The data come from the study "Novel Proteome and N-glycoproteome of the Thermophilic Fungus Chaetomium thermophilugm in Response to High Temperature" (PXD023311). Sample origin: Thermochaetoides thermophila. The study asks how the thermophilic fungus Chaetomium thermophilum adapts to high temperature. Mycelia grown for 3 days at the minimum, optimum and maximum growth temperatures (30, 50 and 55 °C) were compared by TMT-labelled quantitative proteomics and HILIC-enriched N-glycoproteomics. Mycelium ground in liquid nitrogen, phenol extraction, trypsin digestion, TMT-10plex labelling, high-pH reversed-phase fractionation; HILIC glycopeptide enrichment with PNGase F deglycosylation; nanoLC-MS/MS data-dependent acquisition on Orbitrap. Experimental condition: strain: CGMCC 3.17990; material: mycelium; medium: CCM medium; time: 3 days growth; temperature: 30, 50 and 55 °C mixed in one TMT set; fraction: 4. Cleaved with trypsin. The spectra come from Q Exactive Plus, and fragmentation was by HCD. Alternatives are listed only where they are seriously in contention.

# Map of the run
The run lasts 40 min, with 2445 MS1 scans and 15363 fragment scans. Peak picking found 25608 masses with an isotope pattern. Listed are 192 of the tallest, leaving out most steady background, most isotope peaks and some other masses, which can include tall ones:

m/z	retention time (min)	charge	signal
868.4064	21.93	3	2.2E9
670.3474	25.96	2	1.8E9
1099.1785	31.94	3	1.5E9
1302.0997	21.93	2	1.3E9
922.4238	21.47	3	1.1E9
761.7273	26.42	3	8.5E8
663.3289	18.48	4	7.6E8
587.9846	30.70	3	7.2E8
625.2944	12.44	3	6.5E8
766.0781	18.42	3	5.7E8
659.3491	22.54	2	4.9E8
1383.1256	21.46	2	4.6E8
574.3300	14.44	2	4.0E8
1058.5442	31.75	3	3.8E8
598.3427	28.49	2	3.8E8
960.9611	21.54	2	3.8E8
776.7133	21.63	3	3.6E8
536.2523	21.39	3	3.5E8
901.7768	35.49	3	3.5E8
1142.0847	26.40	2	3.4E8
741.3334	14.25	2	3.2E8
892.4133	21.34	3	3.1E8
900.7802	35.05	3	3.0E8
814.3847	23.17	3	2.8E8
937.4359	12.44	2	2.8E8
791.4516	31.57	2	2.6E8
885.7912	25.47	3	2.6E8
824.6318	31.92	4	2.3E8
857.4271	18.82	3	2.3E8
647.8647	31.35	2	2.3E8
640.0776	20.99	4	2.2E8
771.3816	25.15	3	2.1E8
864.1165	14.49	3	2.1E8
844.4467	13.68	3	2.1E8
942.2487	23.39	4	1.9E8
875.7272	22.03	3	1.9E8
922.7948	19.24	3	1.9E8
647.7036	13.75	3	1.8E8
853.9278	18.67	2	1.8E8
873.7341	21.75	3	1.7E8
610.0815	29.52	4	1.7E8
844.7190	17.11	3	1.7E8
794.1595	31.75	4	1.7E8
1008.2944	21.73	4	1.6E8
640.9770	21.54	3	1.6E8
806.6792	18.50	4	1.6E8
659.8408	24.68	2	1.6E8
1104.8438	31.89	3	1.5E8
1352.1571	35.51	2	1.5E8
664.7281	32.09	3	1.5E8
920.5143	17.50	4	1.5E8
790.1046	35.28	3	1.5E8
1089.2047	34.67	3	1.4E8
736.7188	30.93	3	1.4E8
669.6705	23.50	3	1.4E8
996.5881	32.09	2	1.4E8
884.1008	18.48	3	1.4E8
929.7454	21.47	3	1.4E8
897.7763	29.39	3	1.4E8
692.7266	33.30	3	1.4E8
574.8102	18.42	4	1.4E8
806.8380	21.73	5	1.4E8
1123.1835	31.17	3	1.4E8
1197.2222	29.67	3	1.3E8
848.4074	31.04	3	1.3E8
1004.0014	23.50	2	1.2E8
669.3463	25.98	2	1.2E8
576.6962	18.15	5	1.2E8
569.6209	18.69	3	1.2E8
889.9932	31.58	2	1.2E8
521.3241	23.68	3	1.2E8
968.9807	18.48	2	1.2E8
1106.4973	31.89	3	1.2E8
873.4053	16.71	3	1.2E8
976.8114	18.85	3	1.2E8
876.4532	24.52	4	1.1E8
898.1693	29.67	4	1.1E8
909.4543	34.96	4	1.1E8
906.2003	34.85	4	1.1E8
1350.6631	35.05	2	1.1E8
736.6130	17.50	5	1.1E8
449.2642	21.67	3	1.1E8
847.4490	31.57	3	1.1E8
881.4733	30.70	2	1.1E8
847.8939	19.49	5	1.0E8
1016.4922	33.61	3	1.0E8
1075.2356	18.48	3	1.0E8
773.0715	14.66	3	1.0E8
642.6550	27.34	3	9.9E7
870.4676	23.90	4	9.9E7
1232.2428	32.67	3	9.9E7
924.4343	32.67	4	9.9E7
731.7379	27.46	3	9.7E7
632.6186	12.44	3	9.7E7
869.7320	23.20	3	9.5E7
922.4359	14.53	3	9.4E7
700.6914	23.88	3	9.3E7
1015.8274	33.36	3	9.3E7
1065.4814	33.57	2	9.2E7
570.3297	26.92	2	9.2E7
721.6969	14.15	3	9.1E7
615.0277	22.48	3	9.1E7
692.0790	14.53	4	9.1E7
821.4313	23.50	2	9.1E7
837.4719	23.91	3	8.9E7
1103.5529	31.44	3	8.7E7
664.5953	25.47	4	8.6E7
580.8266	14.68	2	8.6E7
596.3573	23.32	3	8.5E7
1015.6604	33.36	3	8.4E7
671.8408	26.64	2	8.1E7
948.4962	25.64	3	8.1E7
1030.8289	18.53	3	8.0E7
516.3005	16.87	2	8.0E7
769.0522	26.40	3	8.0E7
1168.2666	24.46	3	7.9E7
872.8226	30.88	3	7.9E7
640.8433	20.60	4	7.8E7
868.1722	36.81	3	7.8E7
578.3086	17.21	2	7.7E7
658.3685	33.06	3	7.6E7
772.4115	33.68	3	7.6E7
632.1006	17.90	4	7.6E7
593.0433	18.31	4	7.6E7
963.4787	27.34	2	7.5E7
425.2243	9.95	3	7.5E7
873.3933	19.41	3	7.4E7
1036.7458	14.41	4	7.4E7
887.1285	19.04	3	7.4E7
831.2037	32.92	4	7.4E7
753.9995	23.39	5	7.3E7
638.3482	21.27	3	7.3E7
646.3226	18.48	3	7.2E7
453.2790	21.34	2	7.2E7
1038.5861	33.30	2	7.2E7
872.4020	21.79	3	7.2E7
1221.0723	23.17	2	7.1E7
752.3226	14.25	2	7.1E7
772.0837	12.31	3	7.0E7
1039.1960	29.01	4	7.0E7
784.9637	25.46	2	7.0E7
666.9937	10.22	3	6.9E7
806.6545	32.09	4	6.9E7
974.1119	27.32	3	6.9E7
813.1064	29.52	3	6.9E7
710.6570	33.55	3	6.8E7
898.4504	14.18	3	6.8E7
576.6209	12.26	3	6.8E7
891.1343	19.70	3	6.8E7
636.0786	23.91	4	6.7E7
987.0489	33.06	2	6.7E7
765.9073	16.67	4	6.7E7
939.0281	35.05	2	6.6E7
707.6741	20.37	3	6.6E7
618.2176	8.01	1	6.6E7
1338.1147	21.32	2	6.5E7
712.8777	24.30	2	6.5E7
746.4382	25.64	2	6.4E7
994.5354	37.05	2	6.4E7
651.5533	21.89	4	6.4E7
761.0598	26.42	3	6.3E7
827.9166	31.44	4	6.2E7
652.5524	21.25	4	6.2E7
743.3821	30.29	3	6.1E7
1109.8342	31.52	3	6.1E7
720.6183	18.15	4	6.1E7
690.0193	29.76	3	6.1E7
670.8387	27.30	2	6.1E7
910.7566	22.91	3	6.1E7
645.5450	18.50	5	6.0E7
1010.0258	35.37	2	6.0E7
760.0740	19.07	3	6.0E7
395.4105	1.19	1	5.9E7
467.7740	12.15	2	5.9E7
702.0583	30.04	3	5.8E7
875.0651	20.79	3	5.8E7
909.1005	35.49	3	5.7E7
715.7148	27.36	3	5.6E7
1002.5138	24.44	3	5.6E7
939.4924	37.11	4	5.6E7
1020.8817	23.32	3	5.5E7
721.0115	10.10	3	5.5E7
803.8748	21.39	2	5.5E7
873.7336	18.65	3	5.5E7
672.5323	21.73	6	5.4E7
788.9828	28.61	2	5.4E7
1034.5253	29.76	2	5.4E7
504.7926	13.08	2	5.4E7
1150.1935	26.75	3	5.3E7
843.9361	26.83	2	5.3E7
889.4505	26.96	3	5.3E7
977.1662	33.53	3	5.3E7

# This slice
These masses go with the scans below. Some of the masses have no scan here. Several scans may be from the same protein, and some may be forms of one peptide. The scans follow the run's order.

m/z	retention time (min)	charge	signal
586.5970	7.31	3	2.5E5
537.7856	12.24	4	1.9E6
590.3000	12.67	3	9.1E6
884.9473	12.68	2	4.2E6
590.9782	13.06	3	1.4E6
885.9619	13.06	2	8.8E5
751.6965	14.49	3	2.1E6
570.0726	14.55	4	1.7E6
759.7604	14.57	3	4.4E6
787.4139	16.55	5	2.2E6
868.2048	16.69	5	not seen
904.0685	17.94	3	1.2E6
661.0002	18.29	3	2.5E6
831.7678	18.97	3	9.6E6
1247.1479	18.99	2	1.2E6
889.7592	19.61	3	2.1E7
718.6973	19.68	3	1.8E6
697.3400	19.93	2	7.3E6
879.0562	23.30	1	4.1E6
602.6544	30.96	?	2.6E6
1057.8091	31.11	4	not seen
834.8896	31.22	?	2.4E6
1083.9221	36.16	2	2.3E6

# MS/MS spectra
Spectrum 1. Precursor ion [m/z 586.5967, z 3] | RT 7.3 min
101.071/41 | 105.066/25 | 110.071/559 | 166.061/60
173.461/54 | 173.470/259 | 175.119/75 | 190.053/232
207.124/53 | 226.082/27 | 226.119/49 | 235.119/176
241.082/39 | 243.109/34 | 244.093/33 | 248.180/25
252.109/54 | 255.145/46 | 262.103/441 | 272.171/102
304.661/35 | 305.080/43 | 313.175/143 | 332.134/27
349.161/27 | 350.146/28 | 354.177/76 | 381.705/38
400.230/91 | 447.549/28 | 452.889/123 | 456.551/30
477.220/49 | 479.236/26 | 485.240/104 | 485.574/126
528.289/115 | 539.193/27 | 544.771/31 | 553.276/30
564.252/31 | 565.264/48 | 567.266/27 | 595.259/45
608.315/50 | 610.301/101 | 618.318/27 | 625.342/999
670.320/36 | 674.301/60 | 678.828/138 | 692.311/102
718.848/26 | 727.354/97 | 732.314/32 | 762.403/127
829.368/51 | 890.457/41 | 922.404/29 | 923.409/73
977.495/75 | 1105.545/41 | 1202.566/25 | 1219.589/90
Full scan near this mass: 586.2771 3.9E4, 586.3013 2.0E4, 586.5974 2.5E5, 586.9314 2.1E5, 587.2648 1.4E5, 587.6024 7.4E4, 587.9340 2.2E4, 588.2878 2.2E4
Peak annotations: 175.119 is y1 +R, 272.171 is y2 +P, 400.230 is y3 +Q, 528.289 is y4 +Q, 625.342 is y5 +P, 313.175 is y5(2+), 762.403 is y6 +H, 381.705 is y6(2+), 890.457 is y7 +Q, 977.495 is y8 +S, 1105.545 is y9 +Q, 553.276 is y9(2+), 1219.589 is y10 +N, 610.301 is y10(2+), 678.828 is y11(2+) +H, 452.889 is y11(3+), 727.354 is y12(2+) +P, 485.240 is y12(3+), 190.053 is b1 +[Acetyl]-M[Oxidation], 305.080 is b2 +D, 539.193 is b4 +PH, 255.145 is y2-17, 608.315 is y5-17, 304.661 is y5-17(2+), 544.771 is y9-17(2+), 1202.566 is y10-17, 670.320 is y11-17(2+), 718.848 is y12-17(2+), 241.082 is b2-64, 565.264 is parent-64(3+), 207.124 is internal PH-28, 226.119 is internal PQ, 235.119 is internal PH, 243.109 is internal NQ, 252.109 is internal HN, 349.161 is internal PHN, 350.146 is internal DPH, 354.177 is internal PQQ, 477.220 is internal PHNQ, 564.252 is internal PHNQS, 692.311 is internal PHNQSQ, 101.071 is imm. Q, 110.071 is imm. H, 485.574 is y12(3+) M+1
Peptide matches: {"[Acetyl]-M[Oxidation]DPHNQSQHPQQPR": "99%"}
Protein: Core Histone H2A/H2B/H3 domain-containing protein (CTHT_0022520, G0S4E4, Chaetomium thermophilum)

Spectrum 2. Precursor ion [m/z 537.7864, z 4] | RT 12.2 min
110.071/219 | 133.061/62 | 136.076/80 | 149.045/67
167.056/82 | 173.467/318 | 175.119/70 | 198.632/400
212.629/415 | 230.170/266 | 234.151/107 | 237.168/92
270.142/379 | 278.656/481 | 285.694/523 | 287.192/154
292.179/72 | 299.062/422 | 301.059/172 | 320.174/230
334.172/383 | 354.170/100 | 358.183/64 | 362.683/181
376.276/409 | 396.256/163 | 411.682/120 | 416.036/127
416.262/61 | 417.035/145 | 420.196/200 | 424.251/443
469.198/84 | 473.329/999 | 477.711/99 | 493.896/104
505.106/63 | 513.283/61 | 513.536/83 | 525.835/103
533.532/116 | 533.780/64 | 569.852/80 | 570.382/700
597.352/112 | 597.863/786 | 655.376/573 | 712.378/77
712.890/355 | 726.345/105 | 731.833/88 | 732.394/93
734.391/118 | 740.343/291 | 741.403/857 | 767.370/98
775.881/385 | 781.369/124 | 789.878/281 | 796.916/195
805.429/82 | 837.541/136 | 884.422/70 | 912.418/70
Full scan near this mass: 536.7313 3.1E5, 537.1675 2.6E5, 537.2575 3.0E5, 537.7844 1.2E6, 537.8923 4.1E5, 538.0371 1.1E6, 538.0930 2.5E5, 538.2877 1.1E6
Peak annotations: 376.276 is y1 +K[TMT6plex], 473.329 is y2 +P, 237.168 is y2(2+), 570.382 is y3 +P, 285.694 is y3(2+), 837.541 is y6 +PAV, 525.835 is y8(2+) +GR, 597.863 is y10(2+) +GS, 655.376 is y11(2+) +D, 712.890 is y12(2+) +D, 741.403 is y13(2+) +G, 805.429 is y14(2+) +Q, 287.192 is b1 +[TMT6plex]-G, 424.251 is b2 +H, 212.629 is b2(2+), 270.142 is b3(2+) +D, 334.172 is b4(2+) +Q, 362.683 is b5(2+) +G, 420.196 is b6(2+) +D, 477.711 is b7(2+) +D, 740.343 is b13(2+), 493.896 is b13(3+), 789.878 is b14(2+) +V, 732.394 is y13-18(2+), 796.916 is y14-17(2+), 354.170 is b5-17(2+), 411.682 is b6-17(2+), 469.198 is b7-17(2+), 731.833 is b13-17(2+), 781.369 is b14-17(2+), 396.256 is a2, 533.532 is parent-17(4+), 358.183 is internal GSGR, 110.071 is imm. H, 230.170 is whole tag, 533.780 is parent-17(4+) M+1
Peptide matches: {"[TMT6plex]-GHDQGDDGSGRPAVPPK[TMT6plex]": "99%"}
Protein: Protein kinase C-like (CTHT_0037100, G0S7P8, Chaetomium thermophilum)

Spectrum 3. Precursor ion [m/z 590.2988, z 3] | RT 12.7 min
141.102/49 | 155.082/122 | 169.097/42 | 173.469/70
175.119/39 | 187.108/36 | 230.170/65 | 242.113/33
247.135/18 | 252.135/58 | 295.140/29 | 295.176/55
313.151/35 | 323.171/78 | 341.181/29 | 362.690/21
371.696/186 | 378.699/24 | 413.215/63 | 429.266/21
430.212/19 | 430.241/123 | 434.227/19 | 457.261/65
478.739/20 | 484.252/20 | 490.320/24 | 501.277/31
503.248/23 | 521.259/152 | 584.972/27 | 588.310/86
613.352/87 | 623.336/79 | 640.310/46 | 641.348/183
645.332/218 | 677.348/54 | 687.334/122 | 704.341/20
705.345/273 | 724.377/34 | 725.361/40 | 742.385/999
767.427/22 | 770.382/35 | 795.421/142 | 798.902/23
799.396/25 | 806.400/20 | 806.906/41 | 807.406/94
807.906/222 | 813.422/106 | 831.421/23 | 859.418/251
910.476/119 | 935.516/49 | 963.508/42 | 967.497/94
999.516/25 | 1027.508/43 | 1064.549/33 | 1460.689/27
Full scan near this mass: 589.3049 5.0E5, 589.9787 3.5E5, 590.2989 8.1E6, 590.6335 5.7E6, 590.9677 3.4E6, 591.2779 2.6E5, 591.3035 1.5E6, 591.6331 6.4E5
Peak annotations: 175.119 is y1 +R, 430.241 is y4 +PAS, 501.277 is y5 +A, 588.310 is y6 +S, 645.332 is y7 +G, 323.171 is y7(2+), 742.385 is y8 +P, 371.696 is y8(2+), 813.422 is y9 +A, 910.476 is y10 +P, 967.497 is y11 +G, 484.252 is y11(2+), 1064.549 is y12 +P, 434.227 is b2 +[TMT6plex]-M[Oxidation]G, 521.259 is b3 +S, 705.345 is b5 +PS, 859.418 is b7 +PG, 1027.508 is b9 +PA, 413.215 is y4-17, 724.377 is y8-18, 725.361 is y8-17, 362.690 is y8-18(2+), 457.261 is b3-64, 503.248 is b3-18, 641.348 is b5-64, 687.334 is b5-18, 795.421 is b7-64, 963.508 is b9-64, 677.348 is a5, 831.421 is a7, 999.516 is a9, 141.102 is internal PA-28, 155.082 is internal PG, 169.097 is internal PA, 242.113 is internal GSP, 252.135 is internal PGP, 313.151 is internal APGS, 230.170 is whole tag
Peptide matches: {"[TMT6plex]-M[Oxidation]GSPSPGPAPGSAPASR": "99%"}
Protein: AMP deaminase (CTHT_0003200, G0RZJ7, Chaetomium thermophilum)

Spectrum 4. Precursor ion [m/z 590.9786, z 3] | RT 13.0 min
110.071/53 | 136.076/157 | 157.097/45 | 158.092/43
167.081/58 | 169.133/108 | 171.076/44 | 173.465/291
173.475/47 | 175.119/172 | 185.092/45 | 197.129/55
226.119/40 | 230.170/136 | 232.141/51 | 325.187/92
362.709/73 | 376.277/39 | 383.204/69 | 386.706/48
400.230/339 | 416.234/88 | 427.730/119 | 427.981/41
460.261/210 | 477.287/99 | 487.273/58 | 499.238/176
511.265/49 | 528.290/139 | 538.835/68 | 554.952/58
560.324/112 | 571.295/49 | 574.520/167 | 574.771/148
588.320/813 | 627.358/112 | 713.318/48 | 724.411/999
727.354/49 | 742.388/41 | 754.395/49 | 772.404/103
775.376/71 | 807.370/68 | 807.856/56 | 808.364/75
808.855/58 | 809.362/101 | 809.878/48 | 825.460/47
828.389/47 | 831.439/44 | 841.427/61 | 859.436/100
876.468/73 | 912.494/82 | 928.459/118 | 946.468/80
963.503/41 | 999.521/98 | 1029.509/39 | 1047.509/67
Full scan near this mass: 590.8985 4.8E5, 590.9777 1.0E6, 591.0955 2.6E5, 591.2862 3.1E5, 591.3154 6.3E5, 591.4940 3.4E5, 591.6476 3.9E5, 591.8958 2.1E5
Peak annotations: 175.119 is y1 +R, 232.141 is y2 +G, 400.230 is y4 +PA, 528.290 is y5 +Q, 627.358 is y6 +V, 724.411 is y7 +P, 362.709 is y7(2+), 825.460 is y8 +T, 912.494 is y9 +S, 999.521 is y10 +S, 460.261 is b2 +[TMT6plex]-TE, 588.320 is b3 +Q, 772.404 is b5 +PS, 859.436 is b6 +S, 946.468 is b7 +S, 1047.509 is b8 +T, 158.092 is y1-17, 383.204 is y4-17, 511.265 is y5-17, 571.295 is b3-17, 754.395 is b5-18, 841.427 is b6-18, 928.459 is b7-18, 1029.509 is b8-18, 560.324 is a3, 831.439 is a6, 157.097 is internal PS-28, 167.081 is internal PS-18, 169.133 is internal PV-28, 185.092 is internal PS, 197.129 is internal PV, 226.119 is internal QP, 325.187 is internal PVQ, 230.170 is whole tag
Peptide matches: {"[TMT6plex]-TEQPSSSTPVQPAGR": "99%"}
Protein: diacylglycerol O-acyltransferase (CTHT_0009330, G0S0A5, Chaetomium thermophilum)

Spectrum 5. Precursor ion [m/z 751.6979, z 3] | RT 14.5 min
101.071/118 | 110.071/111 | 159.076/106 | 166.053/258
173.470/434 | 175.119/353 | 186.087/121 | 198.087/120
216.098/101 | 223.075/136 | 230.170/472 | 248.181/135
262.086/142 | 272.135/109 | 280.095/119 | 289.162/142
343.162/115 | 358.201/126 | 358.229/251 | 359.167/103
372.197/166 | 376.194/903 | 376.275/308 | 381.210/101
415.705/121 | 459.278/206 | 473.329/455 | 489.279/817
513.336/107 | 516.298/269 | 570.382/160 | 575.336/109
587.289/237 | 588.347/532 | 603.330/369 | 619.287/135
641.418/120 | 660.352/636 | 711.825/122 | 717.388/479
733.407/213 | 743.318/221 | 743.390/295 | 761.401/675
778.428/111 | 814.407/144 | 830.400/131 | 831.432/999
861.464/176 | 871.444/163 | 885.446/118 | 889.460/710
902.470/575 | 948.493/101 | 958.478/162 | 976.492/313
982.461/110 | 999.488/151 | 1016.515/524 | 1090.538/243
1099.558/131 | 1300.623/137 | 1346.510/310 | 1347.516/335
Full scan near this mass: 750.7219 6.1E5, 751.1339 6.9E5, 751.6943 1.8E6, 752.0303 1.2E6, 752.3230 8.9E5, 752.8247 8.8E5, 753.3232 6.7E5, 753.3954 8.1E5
Peak annotations: 175.119 is y1 +R, 289.162 is y2 +N, 376.194 is y3 +S, 489.279 is y4 +I, 588.347 is y5 +V, 717.388 is y6 +E, 831.432 is y7 +N, 902.470 is y8 +A, 1016.515 is y9 +N, 358.229 is b1 +[TMT6plex]-Q, 459.278 is b2 +T, 516.298 is b3 +G, 603.330 is b4 +S, 660.352 is b5 +G, 761.401 is b6 +T, 889.460 is b7 +Q, 976.492 is b8 +S, 1090.538 is b9 +N, 272.135 is y2-17, 359.167 is y3-17, 814.407 is y7-17, 885.446 is y8-17, 999.488 is y9-17, 1300.623 is y12-64, 743.390 is b6-18, 871.444 is b7-18, 958.478 is b8-18, 575.336 is a4, 733.407 is a6, 861.464 is a7, 948.493 is a8, 159.076 is internal TG, 186.087 is internal NA, 198.087 is internal QS-18, 216.098 is internal QS, 262.086 is internal NM[Oxidation], 343.162 is internal NEV, 101.071 is imm. Q, 230.170 is whole tag
Peptide matches: {"[TMT6plex]-QTGSGTQSNM[Oxidation]NANEVISNR": "99%"}
Protein: fumarate hydratase (CTHT_0012530, G0S168, Chaetomium thermophilum)

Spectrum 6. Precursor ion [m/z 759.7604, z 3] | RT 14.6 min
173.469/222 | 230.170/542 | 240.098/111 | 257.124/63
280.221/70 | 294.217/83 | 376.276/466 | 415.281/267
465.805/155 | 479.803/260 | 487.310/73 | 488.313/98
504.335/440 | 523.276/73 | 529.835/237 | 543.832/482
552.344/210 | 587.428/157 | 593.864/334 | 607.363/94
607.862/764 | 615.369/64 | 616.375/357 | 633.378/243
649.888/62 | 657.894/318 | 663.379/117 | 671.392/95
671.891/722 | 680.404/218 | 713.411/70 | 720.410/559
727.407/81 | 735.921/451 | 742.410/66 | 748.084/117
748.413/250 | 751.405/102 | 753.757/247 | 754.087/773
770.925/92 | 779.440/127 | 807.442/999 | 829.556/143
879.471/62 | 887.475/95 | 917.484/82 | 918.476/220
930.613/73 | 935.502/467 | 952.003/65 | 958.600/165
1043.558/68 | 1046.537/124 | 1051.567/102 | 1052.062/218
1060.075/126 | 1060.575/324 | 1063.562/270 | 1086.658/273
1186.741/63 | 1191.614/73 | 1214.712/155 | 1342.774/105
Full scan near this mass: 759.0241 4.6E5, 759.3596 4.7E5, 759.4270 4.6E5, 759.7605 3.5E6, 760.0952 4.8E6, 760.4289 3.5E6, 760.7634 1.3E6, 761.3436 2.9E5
Peak annotations: 376.276 is y1 +K[TMT6plex], 504.335 is y2 +Q, 633.378 is y3 +E, 720.410 is y4 +S, 807.442 is y5 +S, 935.502 is y6 +Q, 1063.562 is y7 +Q, 1191.614 is y8 +Q, 587.428 is b1 +[TMT6plex]-K[TMT6plex], 294.217 is b1(2+), 829.556 is b3 +LE, 415.281 is b3(2+), 958.600 is b4 +E, 479.803 is b4(2+), 1086.658 is b5 +Q, 543.832 is b5(2+), 1214.712 is b6 +Q, 607.862 is b6(2+), 1342.774 is b7 +Q, 671.891 is b7(2+), 735.921 is b8(2+) +Q, 779.440 is b9(2+) +S, 887.475 is b11(2+) +SE, 487.310 is y2-17, 615.369 is y3-18, 917.484 is y6-18, 918.476 is y6-17, 1046.537 is y7-17, 523.276 is y7-18(2+), 663.379 is b7-17(2+), 727.407 is b8-17(2+), 770.925 is b9-17(2+), 753.757 is parent-18(3+), 754.087 is parent-17(3+), 257.124 is internal QQ, 230.170 is whole tag
Peptide matches: {"[TMT6plex]-K[TMT6plex]LEEQQQQSSEQK[TMT6plex]": "99%"}
Protein: Putative chromatin structure remodeling complex protein (CTHT_0037900, G0S882, Chaetomium thermophilum)

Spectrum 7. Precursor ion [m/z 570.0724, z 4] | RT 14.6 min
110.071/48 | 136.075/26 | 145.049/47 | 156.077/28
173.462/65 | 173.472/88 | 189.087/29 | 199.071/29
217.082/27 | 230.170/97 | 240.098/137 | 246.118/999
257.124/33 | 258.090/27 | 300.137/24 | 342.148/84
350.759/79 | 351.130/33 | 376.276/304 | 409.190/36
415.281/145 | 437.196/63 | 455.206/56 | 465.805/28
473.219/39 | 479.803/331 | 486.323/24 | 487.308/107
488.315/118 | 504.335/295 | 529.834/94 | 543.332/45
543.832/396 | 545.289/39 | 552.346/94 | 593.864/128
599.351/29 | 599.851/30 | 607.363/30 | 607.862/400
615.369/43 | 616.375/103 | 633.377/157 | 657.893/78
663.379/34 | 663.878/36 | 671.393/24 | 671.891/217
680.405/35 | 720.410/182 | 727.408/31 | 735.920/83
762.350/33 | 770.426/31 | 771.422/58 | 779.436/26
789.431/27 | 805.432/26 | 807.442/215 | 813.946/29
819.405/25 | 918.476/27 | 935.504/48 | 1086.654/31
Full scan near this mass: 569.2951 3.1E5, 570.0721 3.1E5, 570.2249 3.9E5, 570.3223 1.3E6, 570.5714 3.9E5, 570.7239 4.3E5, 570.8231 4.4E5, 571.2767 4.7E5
The same neutral mass as scan 6, at another charge and at about the same time. Recurring here: scan 6's b8(2+), b9(2+), y1, y2, y3, y4, y5 and y6.
Peak annotations: 376.276 is y1 +K[TMT6plex], 504.335 is y2 +Q, 633.377 is y3 +E, 720.410 is y4 +S, 807.442 is y5 +S, 935.504 is y6 +Q, 350.759 is b2(2+) +[TMT6plex]-K[TMT6plex]L, 415.281 is b3(2+) +E, 479.803 is b4(2+) +E, 1086.654 is b5 +Q, 543.832 is b5(2+), 607.862 is b6(2+) +Q, 671.891 is b7(2+) +Q, 735.920 is b8(2+) +Q, 779.436 is b9(2+) +S, 486.323 is y2-18, 487.308 is y2-17, 615.369 is y3-18, 789.431 is y5-18, 918.476 is y6-17, 599.351 is b6-17(2+), 663.379 is b7-17(2+), 727.408 is b8-17(2+), 770.426 is b9-18(2+), 813.946 is b10-18(2+), 189.087 is internal SE-28, 199.071 is internal SE-18, 217.082 is internal SE, 257.124 is internal QQ, 230.170 is whole tag, 599.851 is b6-17(2+) M+1, 663.878 is b7-17(2+) M+1
Peptide matches: {"[TMT6plex]-K[TMT6plex]LEEQQQQSSEQK[TMT6plex]": "99%"}
Protein: Putative chromatin structure remodeling complex protein (CTHT_0037900, G0S882, Chaetomium thermophilum)

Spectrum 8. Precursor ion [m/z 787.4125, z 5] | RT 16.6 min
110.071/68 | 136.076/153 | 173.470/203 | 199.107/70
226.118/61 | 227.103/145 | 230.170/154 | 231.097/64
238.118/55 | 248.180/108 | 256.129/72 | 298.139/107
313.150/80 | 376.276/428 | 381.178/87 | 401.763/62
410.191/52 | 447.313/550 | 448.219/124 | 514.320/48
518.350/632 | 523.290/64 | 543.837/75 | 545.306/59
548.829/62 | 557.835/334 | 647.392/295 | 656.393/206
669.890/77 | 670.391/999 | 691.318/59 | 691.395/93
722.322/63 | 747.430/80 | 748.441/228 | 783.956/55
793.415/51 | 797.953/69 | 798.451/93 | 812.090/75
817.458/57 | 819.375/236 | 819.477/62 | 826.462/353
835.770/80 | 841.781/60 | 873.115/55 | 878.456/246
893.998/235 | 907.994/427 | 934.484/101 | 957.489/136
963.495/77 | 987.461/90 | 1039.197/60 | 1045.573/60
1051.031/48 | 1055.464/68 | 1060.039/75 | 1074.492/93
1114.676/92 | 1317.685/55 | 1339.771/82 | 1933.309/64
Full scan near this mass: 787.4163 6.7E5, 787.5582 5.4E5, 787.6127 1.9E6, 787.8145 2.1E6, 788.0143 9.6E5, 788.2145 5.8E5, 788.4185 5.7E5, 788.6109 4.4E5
Peak annotations: 376.276 is y1 +K[TMT6plex], 447.313 is y2 +A, 518.350 is y3 +A, 647.392 is y4 +E, 748.441 is y5 +T, 819.477 is y6 +A, 1045.573 is y8 +PE, 523.290 is y8(2+), 1060.039 is y20(2+), 401.763 is b4(2+), 514.320 is b7(2+) +PAG, 557.835 is b8(2+) +S, 1339.771 is b10 +PQ, 670.391 is b10(2+), 747.430 is b12(2+) +PG, 797.953 is b13(2+) +T, 826.462 is b14(2+) +G, 907.994 is b15(2+) +Y, 812.090 is b22(3+), 835.770 is b23(3+) +A, 878.456 is b24(3+) +Q, 963.495 is b27(3+) +PAS, 1051.031 is y20-18(2+), 548.829 is b8-18(2+), 817.458 is b14-18(2+), 199.107 is internal PE-28, 226.118 is internal PQ, 227.103 is internal PE, 231.097 is internal TE, 238.118 is internal PGT-18, 256.129 is internal PGT, 298.139 is internal PEA, 313.150 is internal SPQ, 110.071 is imm. H, 136.076 is imm. Y, 230.170 is whole tag, 798.451 is b13(2+) M+1
Peptide matches: {"[TMT6plex]-ASGK[TMT6plex]PAGSPQPGTGYPPGSSHGAQPASPEATEAAK[TMT6plex]": "99%"}
Protein: Protein kinase C-like (CTHT_0037100, G0S7P8, Chaetomium thermophilum)

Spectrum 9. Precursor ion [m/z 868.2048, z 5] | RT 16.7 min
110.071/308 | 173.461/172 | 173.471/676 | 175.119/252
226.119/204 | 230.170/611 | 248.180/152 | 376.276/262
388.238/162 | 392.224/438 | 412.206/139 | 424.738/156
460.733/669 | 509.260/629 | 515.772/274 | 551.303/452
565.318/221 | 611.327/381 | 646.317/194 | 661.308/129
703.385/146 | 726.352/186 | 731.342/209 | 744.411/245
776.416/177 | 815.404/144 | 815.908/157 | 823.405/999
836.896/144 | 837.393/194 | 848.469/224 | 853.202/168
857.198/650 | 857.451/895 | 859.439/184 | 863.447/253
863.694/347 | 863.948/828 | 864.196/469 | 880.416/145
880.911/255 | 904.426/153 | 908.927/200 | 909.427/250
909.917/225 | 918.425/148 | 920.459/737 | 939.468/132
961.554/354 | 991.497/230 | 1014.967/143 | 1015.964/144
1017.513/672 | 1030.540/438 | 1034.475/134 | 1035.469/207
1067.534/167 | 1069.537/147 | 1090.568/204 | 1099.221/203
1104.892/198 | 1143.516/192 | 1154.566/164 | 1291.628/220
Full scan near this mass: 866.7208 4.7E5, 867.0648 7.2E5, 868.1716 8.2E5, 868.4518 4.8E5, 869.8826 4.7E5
Peak annotations: 175.119 is y1 +R, 611.327 is y5, 726.352 is y6 +D, 823.405 is y7 +P, 412.206 is y7(2+), 920.459 is y8 +P, 460.733 is y8(2+), 1017.513 is y9 +P, 509.260 is y9(2+), 388.238 is b2 +[TMT6plex]-SA, 551.303 is b3 +Y, 776.416 is b5 +PQ, 1067.534 is b7 +YQ, 1154.566 is b8 +S, 1291.628 is b9 +H, 646.317 is b9(2+), 880.416 is b13(2+), 908.927 is b14(2+) +G, 1014.967 is b16(2+) +PN[Deamidated], 1143.516 is b19(2+) +GAE, 1034.475 is b17-18(2+), 226.119 is internal PGA, 110.071 is imm. H, 230.170 is whole tag, 880.911 is b13(2+) M+1, 909.427 is b14(2+) M+1
Peptide matches: {"[TMT6plex]-SAYPQYQSHPEQNGPN[Deamidated]GAEPGAPHASQSAMPPPDTTPHR": "70%", "[TMT6plex]-SAYPQYQSHPEQN[Deamidated]GPNGAEPGAPHASQSAMPPPDTTPHR": "10%", "anything else": "20%"}
Protein: Uncharacterized protein (CTHT_0004500, G0RXW2, Chaetomium thermophilum)

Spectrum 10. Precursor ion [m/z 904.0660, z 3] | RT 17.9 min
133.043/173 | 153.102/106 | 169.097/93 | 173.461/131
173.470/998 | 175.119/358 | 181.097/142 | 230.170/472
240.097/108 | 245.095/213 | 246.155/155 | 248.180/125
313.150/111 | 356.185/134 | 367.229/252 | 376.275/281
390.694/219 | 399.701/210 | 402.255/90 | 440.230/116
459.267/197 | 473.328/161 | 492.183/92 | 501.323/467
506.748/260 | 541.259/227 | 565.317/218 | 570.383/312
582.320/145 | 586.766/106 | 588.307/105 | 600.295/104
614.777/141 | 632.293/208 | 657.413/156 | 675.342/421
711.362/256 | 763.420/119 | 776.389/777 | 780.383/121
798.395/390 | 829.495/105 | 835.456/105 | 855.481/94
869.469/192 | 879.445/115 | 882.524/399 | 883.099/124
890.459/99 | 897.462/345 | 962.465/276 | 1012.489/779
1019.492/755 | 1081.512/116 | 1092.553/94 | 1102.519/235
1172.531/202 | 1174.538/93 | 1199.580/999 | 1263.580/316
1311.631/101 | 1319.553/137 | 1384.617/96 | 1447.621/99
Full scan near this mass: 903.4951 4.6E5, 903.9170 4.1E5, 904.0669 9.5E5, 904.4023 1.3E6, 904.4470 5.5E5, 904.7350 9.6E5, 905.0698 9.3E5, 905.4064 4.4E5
Peak annotations: 175.119 is y1 +R, 246.155 is y2 +A, 459.267 is y4 +NV, 588.307 is y5 +E, 675.342 is y6 +S, 776.389 is y7 +T, 962.465 is y8 +W, 1019.492 is y9 +G, 1263.580 is y11 +PM[Oxidation], 632.293 is y11(2+), 367.229 is b1 +[TMT6plex]-H, 582.320 is b3 +SQ, 711.362 is b4 +E, 356.185 is b4(2+), 798.395 is b5 +S, 399.701 is b5(2+), 897.462 is b6 +V, 1012.489 is b7 +D, 506.748 is b7(2+), 586.766 is b8(2+) +C[Carbamidomethyl], 1319.553 is b9 +M[Oxidation], 1447.621 is b10 +Q, 1199.580 is y11-64, 600.295 is y11-64(2+), 780.383 is b5-18, 390.694 is b5-18(2+), 879.445 is b6-18, 440.230 is b6-18(2+), 869.469 is a6, 245.095 is internal PM[Oxidation], 133.043 is imm. C(cam), 230.170 is whole tag
Peptide matches: {"[TMT6plex]-HSQESVDC[Carbamidomethyl]M[Oxidation]QPM[Oxidation]GWTSENVAR": "99%"}
Protein: 3-ketoacyl-CoA thiolase-like protein (CTHT_0064710, G0SG18, Chaetomium thermophilum)

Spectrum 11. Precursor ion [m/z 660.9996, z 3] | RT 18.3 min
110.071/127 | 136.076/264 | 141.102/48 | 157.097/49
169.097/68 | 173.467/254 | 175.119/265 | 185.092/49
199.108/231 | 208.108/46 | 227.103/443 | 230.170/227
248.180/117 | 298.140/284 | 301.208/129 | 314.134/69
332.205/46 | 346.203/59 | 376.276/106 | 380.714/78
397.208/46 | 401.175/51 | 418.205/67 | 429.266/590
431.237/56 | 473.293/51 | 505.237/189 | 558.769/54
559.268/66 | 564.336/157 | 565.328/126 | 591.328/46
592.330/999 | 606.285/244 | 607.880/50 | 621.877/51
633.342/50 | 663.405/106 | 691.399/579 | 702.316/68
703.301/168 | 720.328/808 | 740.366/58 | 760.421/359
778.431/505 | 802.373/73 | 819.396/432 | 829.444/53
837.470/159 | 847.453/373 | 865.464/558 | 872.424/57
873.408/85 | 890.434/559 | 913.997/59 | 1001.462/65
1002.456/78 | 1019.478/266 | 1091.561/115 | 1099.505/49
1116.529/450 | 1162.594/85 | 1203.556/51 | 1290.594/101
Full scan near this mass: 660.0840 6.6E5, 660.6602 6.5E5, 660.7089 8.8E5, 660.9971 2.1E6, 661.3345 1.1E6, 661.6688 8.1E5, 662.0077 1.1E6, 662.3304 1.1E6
Peak annotations: 175.119 is y1 +R, 418.205 is y3 +NE, 505.237 is y4 +S, 606.285 is y5 +T, 720.328 is y6 +N, 819.396 is y7 +V, 890.434 is y8 +A, 1019.478 is y9 +E, 1116.529 is y10 +P, 558.769 is y10(2+), 1203.556 is y11 +S, 1290.594 is y12 +S, 301.208 is b1 +[TMT6plex]-A, 429.266 is b2 +Q, 592.330 is b3 +Y, 691.399 is b4 +V, 778.431 is b5 +S, 865.464 is b6 +S, 1091.561 is b8 +PE, 1162.594 is b9 +A, 401.175 is y3-17, 702.316 is y6-18, 703.301 is y6-17, 802.373 is y7-17, 872.424 is y8-18, 873.408 is y8-17, 1001.462 is y9-18, 1002.456 is y9-17, 1099.505 is y10-17, 760.421 is b5-18, 847.453 is b6-18, 564.336 is a3, 663.405 is a4, 837.470 is a6, 157.097 is internal SP-28, 185.092 is internal SP, 199.108 is internal PE-28, 227.103 is internal PE, 298.140 is internal PEA, 314.134 is internal SPE, 397.208 is internal PEAV, 136.076 is imm. Y, 230.170 is whole tag, 559.268 is y10(2+) M+1
Peptide matches: {"[TMT6plex]-AQYVSSPEAVNTSNER": "99%"}
Protein: Cinnamyl-alcohol dehydrogenase-like protein (CTHT_0001570, G0RZ36, Chaetomium thermophilum)

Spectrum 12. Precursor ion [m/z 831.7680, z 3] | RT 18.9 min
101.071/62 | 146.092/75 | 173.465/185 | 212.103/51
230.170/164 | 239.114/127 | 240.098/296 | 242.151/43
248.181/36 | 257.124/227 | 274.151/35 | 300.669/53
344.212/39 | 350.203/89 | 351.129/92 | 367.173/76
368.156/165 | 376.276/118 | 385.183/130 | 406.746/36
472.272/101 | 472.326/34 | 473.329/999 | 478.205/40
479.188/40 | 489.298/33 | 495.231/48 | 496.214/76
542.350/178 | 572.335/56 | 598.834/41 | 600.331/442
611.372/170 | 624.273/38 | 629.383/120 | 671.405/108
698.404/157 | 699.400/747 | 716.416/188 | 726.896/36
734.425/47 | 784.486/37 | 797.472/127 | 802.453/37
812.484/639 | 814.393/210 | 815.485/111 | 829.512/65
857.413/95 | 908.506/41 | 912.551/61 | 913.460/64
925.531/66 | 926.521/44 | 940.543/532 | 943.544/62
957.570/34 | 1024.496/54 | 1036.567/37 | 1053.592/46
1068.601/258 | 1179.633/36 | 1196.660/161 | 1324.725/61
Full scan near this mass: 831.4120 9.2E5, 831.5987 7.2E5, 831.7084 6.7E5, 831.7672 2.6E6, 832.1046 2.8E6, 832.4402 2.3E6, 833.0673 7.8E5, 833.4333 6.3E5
Peak annotations: 376.276 is y1 +K[TMT6plex], 473.329 is y2 +P, 814.393 is y5 +SSS[Phospho], 913.460 is y6 +V, 344.212 is b1 +[TMT6plex]-N, 472.272 is b2 +Q, 600.331 is b3 +Q, 699.400 is b4 +V, 812.484 is b5 +L, 940.543 is b6 +Q, 1068.601 is b7 +Q, 1196.660 is b8 +Q, 1324.725 is b9 +Q, 542.350 is y3-98, 629.383 is y4-98, 716.416 is y5-98, 815.485 is y6-98, 943.544 is y7-98, 1024.496 is y7-17, 1179.633 is b8-17, 572.335 is a3, 671.405 is a4, 784.486 is a5, 912.551 is a6, 242.151 is internal LQ, 257.124 is internal QQ, 385.183 is internal QQQ, 101.071 is imm. Q, 230.170 is whole tag
Peptide matches: {"[TMT6plex]-NQQVLQQQQQQVSSS[Phospho]PK[TMT6plex]": "95%"}
Protein: non-specific serine/threonine protein kinase (CTHT_0070950, G0SFI5, Chaetomium thermophilum)

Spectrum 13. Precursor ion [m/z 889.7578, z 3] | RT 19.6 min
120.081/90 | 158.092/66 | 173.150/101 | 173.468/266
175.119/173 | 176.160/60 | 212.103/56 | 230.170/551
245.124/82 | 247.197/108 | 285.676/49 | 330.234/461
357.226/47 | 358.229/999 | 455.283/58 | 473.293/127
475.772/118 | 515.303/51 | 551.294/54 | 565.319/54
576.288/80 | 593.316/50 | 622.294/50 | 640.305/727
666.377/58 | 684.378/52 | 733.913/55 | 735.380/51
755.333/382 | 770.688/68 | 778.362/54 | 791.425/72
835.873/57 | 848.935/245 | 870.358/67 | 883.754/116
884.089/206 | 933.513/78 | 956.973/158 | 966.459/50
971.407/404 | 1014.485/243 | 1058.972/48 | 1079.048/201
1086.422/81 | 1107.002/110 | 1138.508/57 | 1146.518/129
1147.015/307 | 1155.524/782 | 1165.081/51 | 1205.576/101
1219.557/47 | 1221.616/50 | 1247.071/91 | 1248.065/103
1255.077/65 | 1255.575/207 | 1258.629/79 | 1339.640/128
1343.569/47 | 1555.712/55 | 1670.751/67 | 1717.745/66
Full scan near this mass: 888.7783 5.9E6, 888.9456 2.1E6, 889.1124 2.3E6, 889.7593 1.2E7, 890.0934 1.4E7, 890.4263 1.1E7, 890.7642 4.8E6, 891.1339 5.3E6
Peak annotations: 175.119 is y1 +R, 640.305 is y6, 755.333 is y7 +D, 870.358 is y8 +D, 971.407 is y9 +T, 1343.569 is y13, 1717.745 is y17, 1107.002 is y21(2+), 1155.524 is y22(2+) +P, 770.688 is y22(3+), 358.229 is b1 +[TMT6plex]-Q, 455.283 is b2 +P, 666.377 is b4 +PN, 475.772 is b6(2+) +QR, 791.425 is b13(2+), 848.935 is b14(2+) +D, 956.973 is b16(2+) +TD, 1014.485 is b17(2+) +D, 1247.071 is b22(2+), 158.092 is y1-17, 245.124 is y2-17, 622.294 is y6-18, 1146.518 is y22-18(2+), 1147.015 is y22-17(2+), 933.513 is b6-17, 330.234 is a1, 883.754 is parent-18(3+), 884.089 is parent-17(3+), 212.103 is internal PN, 593.316 is internal PPNQR, 120.081 is imm. F, 230.170 is whole tag
Peptide matches: {"[TMT6plex]-QPPNQRPGGYGSLDTDDGSSFSR": "99%"}
Protein: t-SNARE coiled-coil homology domain-containing protein (CTHT_0060980, G0SF67, Chaetomium thermophilum)

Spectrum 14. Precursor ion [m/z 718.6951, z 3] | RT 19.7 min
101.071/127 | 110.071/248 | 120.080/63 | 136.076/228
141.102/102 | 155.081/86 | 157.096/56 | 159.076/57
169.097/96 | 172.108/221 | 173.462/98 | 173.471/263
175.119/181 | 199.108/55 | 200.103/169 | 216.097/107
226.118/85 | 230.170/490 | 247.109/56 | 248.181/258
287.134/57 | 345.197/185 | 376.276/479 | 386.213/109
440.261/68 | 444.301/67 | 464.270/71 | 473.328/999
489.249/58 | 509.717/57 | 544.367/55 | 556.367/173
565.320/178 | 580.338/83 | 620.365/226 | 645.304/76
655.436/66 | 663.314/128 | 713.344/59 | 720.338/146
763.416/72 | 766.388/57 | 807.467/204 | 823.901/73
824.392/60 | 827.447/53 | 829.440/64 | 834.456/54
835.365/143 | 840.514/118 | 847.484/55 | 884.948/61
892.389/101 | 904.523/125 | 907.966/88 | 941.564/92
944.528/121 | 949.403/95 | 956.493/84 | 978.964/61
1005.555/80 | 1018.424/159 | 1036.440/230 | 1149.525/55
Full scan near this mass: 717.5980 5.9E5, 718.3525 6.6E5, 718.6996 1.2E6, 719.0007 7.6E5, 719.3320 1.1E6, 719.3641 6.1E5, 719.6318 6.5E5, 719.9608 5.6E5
Peak annotations: 376.276 is y1 +K[TMT6plex], 473.328 is y2 +P, 620.365 is y3 +M[Oxidation], 847.484 is y6 +GAV, 904.523 is y7 +G, 1005.555 is y8 +T, 345.197 is b1 +[TMT6plex]-N[Deamidated], 489.249 is b3 +GS, 663.314 is b5 +SS, 720.338 is b6 +G, 835.365 is b7 +N[Deamidated], 892.389 is b8 +G, 949.403 is b9 +G, 1036.440 is b10 +S, 1149.525 is b11 +L, 556.367 is y3-64, 655.436 is y4-64, 840.514 is y7-64, 941.564 is y8-64, 645.304 is b5-18, 1018.424 is b10-18, 216.097 is internal TGG, 287.134 is internal TGGA, 230.170 is whole tag
Peptide matches: {"[TMT6plex]-N[Deamidated]GSSSGN[Deamidated]GGSLTGGAVM[Oxidation]PK[TMT6plex]": "99%"}
Protein: Homoserine o-acetyltransferase-like protein (CTHT_0038000, G0S892, Chaetomium thermophilum)

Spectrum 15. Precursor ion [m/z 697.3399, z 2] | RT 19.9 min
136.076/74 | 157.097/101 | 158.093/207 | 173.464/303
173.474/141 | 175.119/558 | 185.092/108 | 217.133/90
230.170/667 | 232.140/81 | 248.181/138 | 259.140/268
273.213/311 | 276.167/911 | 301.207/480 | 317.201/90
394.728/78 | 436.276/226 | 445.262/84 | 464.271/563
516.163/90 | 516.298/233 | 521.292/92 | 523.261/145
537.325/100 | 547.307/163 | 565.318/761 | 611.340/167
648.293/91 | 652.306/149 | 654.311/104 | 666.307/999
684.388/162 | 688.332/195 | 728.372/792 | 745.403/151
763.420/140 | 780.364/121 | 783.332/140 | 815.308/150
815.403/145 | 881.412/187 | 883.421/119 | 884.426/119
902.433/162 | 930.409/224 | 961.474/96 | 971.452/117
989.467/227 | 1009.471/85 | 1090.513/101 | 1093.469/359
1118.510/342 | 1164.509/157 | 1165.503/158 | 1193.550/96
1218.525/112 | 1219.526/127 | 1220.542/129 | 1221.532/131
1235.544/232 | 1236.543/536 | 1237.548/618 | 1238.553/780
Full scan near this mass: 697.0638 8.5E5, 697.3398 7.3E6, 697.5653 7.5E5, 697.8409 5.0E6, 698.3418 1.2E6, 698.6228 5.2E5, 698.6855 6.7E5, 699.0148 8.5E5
Peak annotations: no ion series assigned
Peptide matches: not identified

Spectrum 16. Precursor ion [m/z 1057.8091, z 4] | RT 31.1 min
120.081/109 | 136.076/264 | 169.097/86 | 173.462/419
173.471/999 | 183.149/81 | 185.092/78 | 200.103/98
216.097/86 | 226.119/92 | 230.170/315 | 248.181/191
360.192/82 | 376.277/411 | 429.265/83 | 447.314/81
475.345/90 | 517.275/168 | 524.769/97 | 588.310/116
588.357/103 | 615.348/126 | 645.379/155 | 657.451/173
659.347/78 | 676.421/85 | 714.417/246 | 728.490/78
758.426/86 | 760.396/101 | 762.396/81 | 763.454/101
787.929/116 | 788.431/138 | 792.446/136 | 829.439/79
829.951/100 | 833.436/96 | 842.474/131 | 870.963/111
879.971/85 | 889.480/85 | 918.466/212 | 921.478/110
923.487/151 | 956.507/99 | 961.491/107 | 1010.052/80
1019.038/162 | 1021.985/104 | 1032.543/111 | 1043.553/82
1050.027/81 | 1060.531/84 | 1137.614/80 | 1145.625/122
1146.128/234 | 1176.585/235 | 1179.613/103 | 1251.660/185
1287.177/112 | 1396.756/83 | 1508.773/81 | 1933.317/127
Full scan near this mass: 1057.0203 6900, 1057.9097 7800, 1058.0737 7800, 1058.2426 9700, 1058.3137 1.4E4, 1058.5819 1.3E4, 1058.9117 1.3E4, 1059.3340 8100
Peak annotations: 376.277 is y1 +K[TMT6plex], 475.345 is y2 +V, 676.421 is y4 +SN, 763.454 is y5 +S, 1145.625 is y18(2+), 1251.660 is y20(2+) +PD, 1287.177 is y21(2+) +A, 429.265 is b3 +[TMT6plex]-AGA, 615.348 is b4 +W, 714.417 is b5 +V, 842.474 is b6 +Q, 956.507 is b7 +N, 1043.553 is b8 +S, 1032.543 is y8-17, 829.439 is y13-18(2+), 879.971 is y14-18(2+), 120.081 is imm. F, 230.170 is whole tag, 1146.128 is y18(2+) M+1
Peptide matches: {"[TMT6plex]-AGAWVQNSQTGVQVAPDLRPFTQLQQENTASSNVK[TMT6plex]": "90%"}
Protein: Protein phosphatase (CTHT_0060920, G0SF61, Chaetomium thermophilum)

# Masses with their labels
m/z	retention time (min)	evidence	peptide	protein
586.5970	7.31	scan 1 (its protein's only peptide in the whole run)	[Acetyl]-M[Oxidation]DPHNQSQHPQQPR	Core Histone H2A/H2B/H3 domain-containing protein (G0S4E4) (rests on one peptide)
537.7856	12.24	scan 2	[TMT6plex]-GHDQGDDGSGRPAVPPK[TMT6plex]	Protein kinase C-like (G0S7P8)
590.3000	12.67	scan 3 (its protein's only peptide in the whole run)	[TMT6plex]-M[Oxidation]GSPSPGPAPGSAPASR	AMP deaminase (G0RZJ7) (rests on one peptide)
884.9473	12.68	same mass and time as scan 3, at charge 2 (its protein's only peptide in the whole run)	[TMT6plex]-M[Oxidation]GSPSPGPAPGSAPASR	AMP deaminase (G0RZJ7) (rests on one peptide)
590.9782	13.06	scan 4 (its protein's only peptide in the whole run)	[TMT6plex]-TEQPSSSTPVQPAGR	diacylglycerol O-acyltransferase (G0S0A5) (rests on one peptide)
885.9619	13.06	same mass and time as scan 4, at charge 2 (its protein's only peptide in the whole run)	[TMT6plex]-TEQPSSSTPVQPAGR	diacylglycerol O-acyltransferase (G0S0A5) (rests on one peptide)
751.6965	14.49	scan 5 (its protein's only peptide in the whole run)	[TMT6plex]-QTGSGTQSNM[Oxidation]NANEVISNR	fumarate hydratase (G0S168) (rests on one peptide)
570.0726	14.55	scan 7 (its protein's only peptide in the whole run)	[TMT6plex]-K[TMT6plex]LEEQQQQSSEQK[TMT6plex]	Putative chromatin structure remodeling complex protein (G0S882) (rests on one peptide)
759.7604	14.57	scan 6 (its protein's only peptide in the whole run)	[TMT6plex]-K[TMT6plex]LEEQQQQSSEQK[TMT6plex]	Putative chromatin structure remodeling complex protein (G0S882) (rests on one peptide)
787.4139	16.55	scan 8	[TMT6plex]-ASGK[TMT6plex]PAGSPQPGTGYPPGSSHGAQPASPEATEAAK[TMT6plex]	Protein kinase C-like (G0S7P8)
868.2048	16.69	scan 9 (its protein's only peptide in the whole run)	[TMT6plex]-SAYPQYQSHPEQNGPN[Deamidated]GAEPGAPHASQSAMPPPDTTPHR (site uncertain)	Uncharacterized protein (G0RXW2) (rests on one peptide)
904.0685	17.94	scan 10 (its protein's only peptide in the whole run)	[TMT6plex]-HSQESVDC[Carbamidomethyl]M[Oxidation]QPM[Oxidation]GWTSENVAR	3-ketoacyl-CoA thiolase-like protein (G0SG18) (rests on one peptide)
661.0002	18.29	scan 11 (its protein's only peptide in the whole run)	[TMT6plex]-AQYVSSPEAVNTSNER	Cinnamyl-alcohol dehydrogenase-like protein (G0RZ36) (rests on one peptide)
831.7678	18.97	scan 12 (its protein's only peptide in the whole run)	[TMT6plex]-NQQVLQQQQQQVSSS[Phospho]PK[TMT6plex]	non-specific serine/threonine protein kinase (G0SFI5) (rests on one peptide)
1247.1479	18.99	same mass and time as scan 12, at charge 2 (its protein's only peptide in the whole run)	[TMT6plex]-NQQVLQQQQQQVSSS[Phospho]PK[TMT6plex]	non-specific serine/threonine protein kinase (G0SFI5) (rests on one peptide)
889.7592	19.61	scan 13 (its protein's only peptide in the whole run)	[TMT6plex]-QPPNQRPGGYGSLDTDDGSSFSR	t-SNARE coiled-coil homology domain-containing protein (G0SF67) (rests on one peptide)
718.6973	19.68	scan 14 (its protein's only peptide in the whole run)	[TMT6plex]-N[Deamidated]GSSSGN[Deamidated]GGSLTGGAVM[Oxidation]PK[TMT6plex]	Homoserine o-acetyltransferase-like protein (G0S892) (rests on one peptide)
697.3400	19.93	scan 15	unknown	-
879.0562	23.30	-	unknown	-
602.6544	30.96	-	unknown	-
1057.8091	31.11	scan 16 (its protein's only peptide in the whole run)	[TMT6plex]-AGAWVQNSQTGVQVAPDLRPFTQLQQENTASSNVK[TMT6plex]	Protein phosphatase (G0SF61) (rests on one peptide)
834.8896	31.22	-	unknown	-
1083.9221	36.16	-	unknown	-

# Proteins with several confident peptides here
- Scans 2 and 8: 2 peptides of Protein kinase C-like (CTHT_0037100, G0S7P8, Chaetomium thermophilum). These scans cover residues 85-101 and 594-628 of its 1147 residues.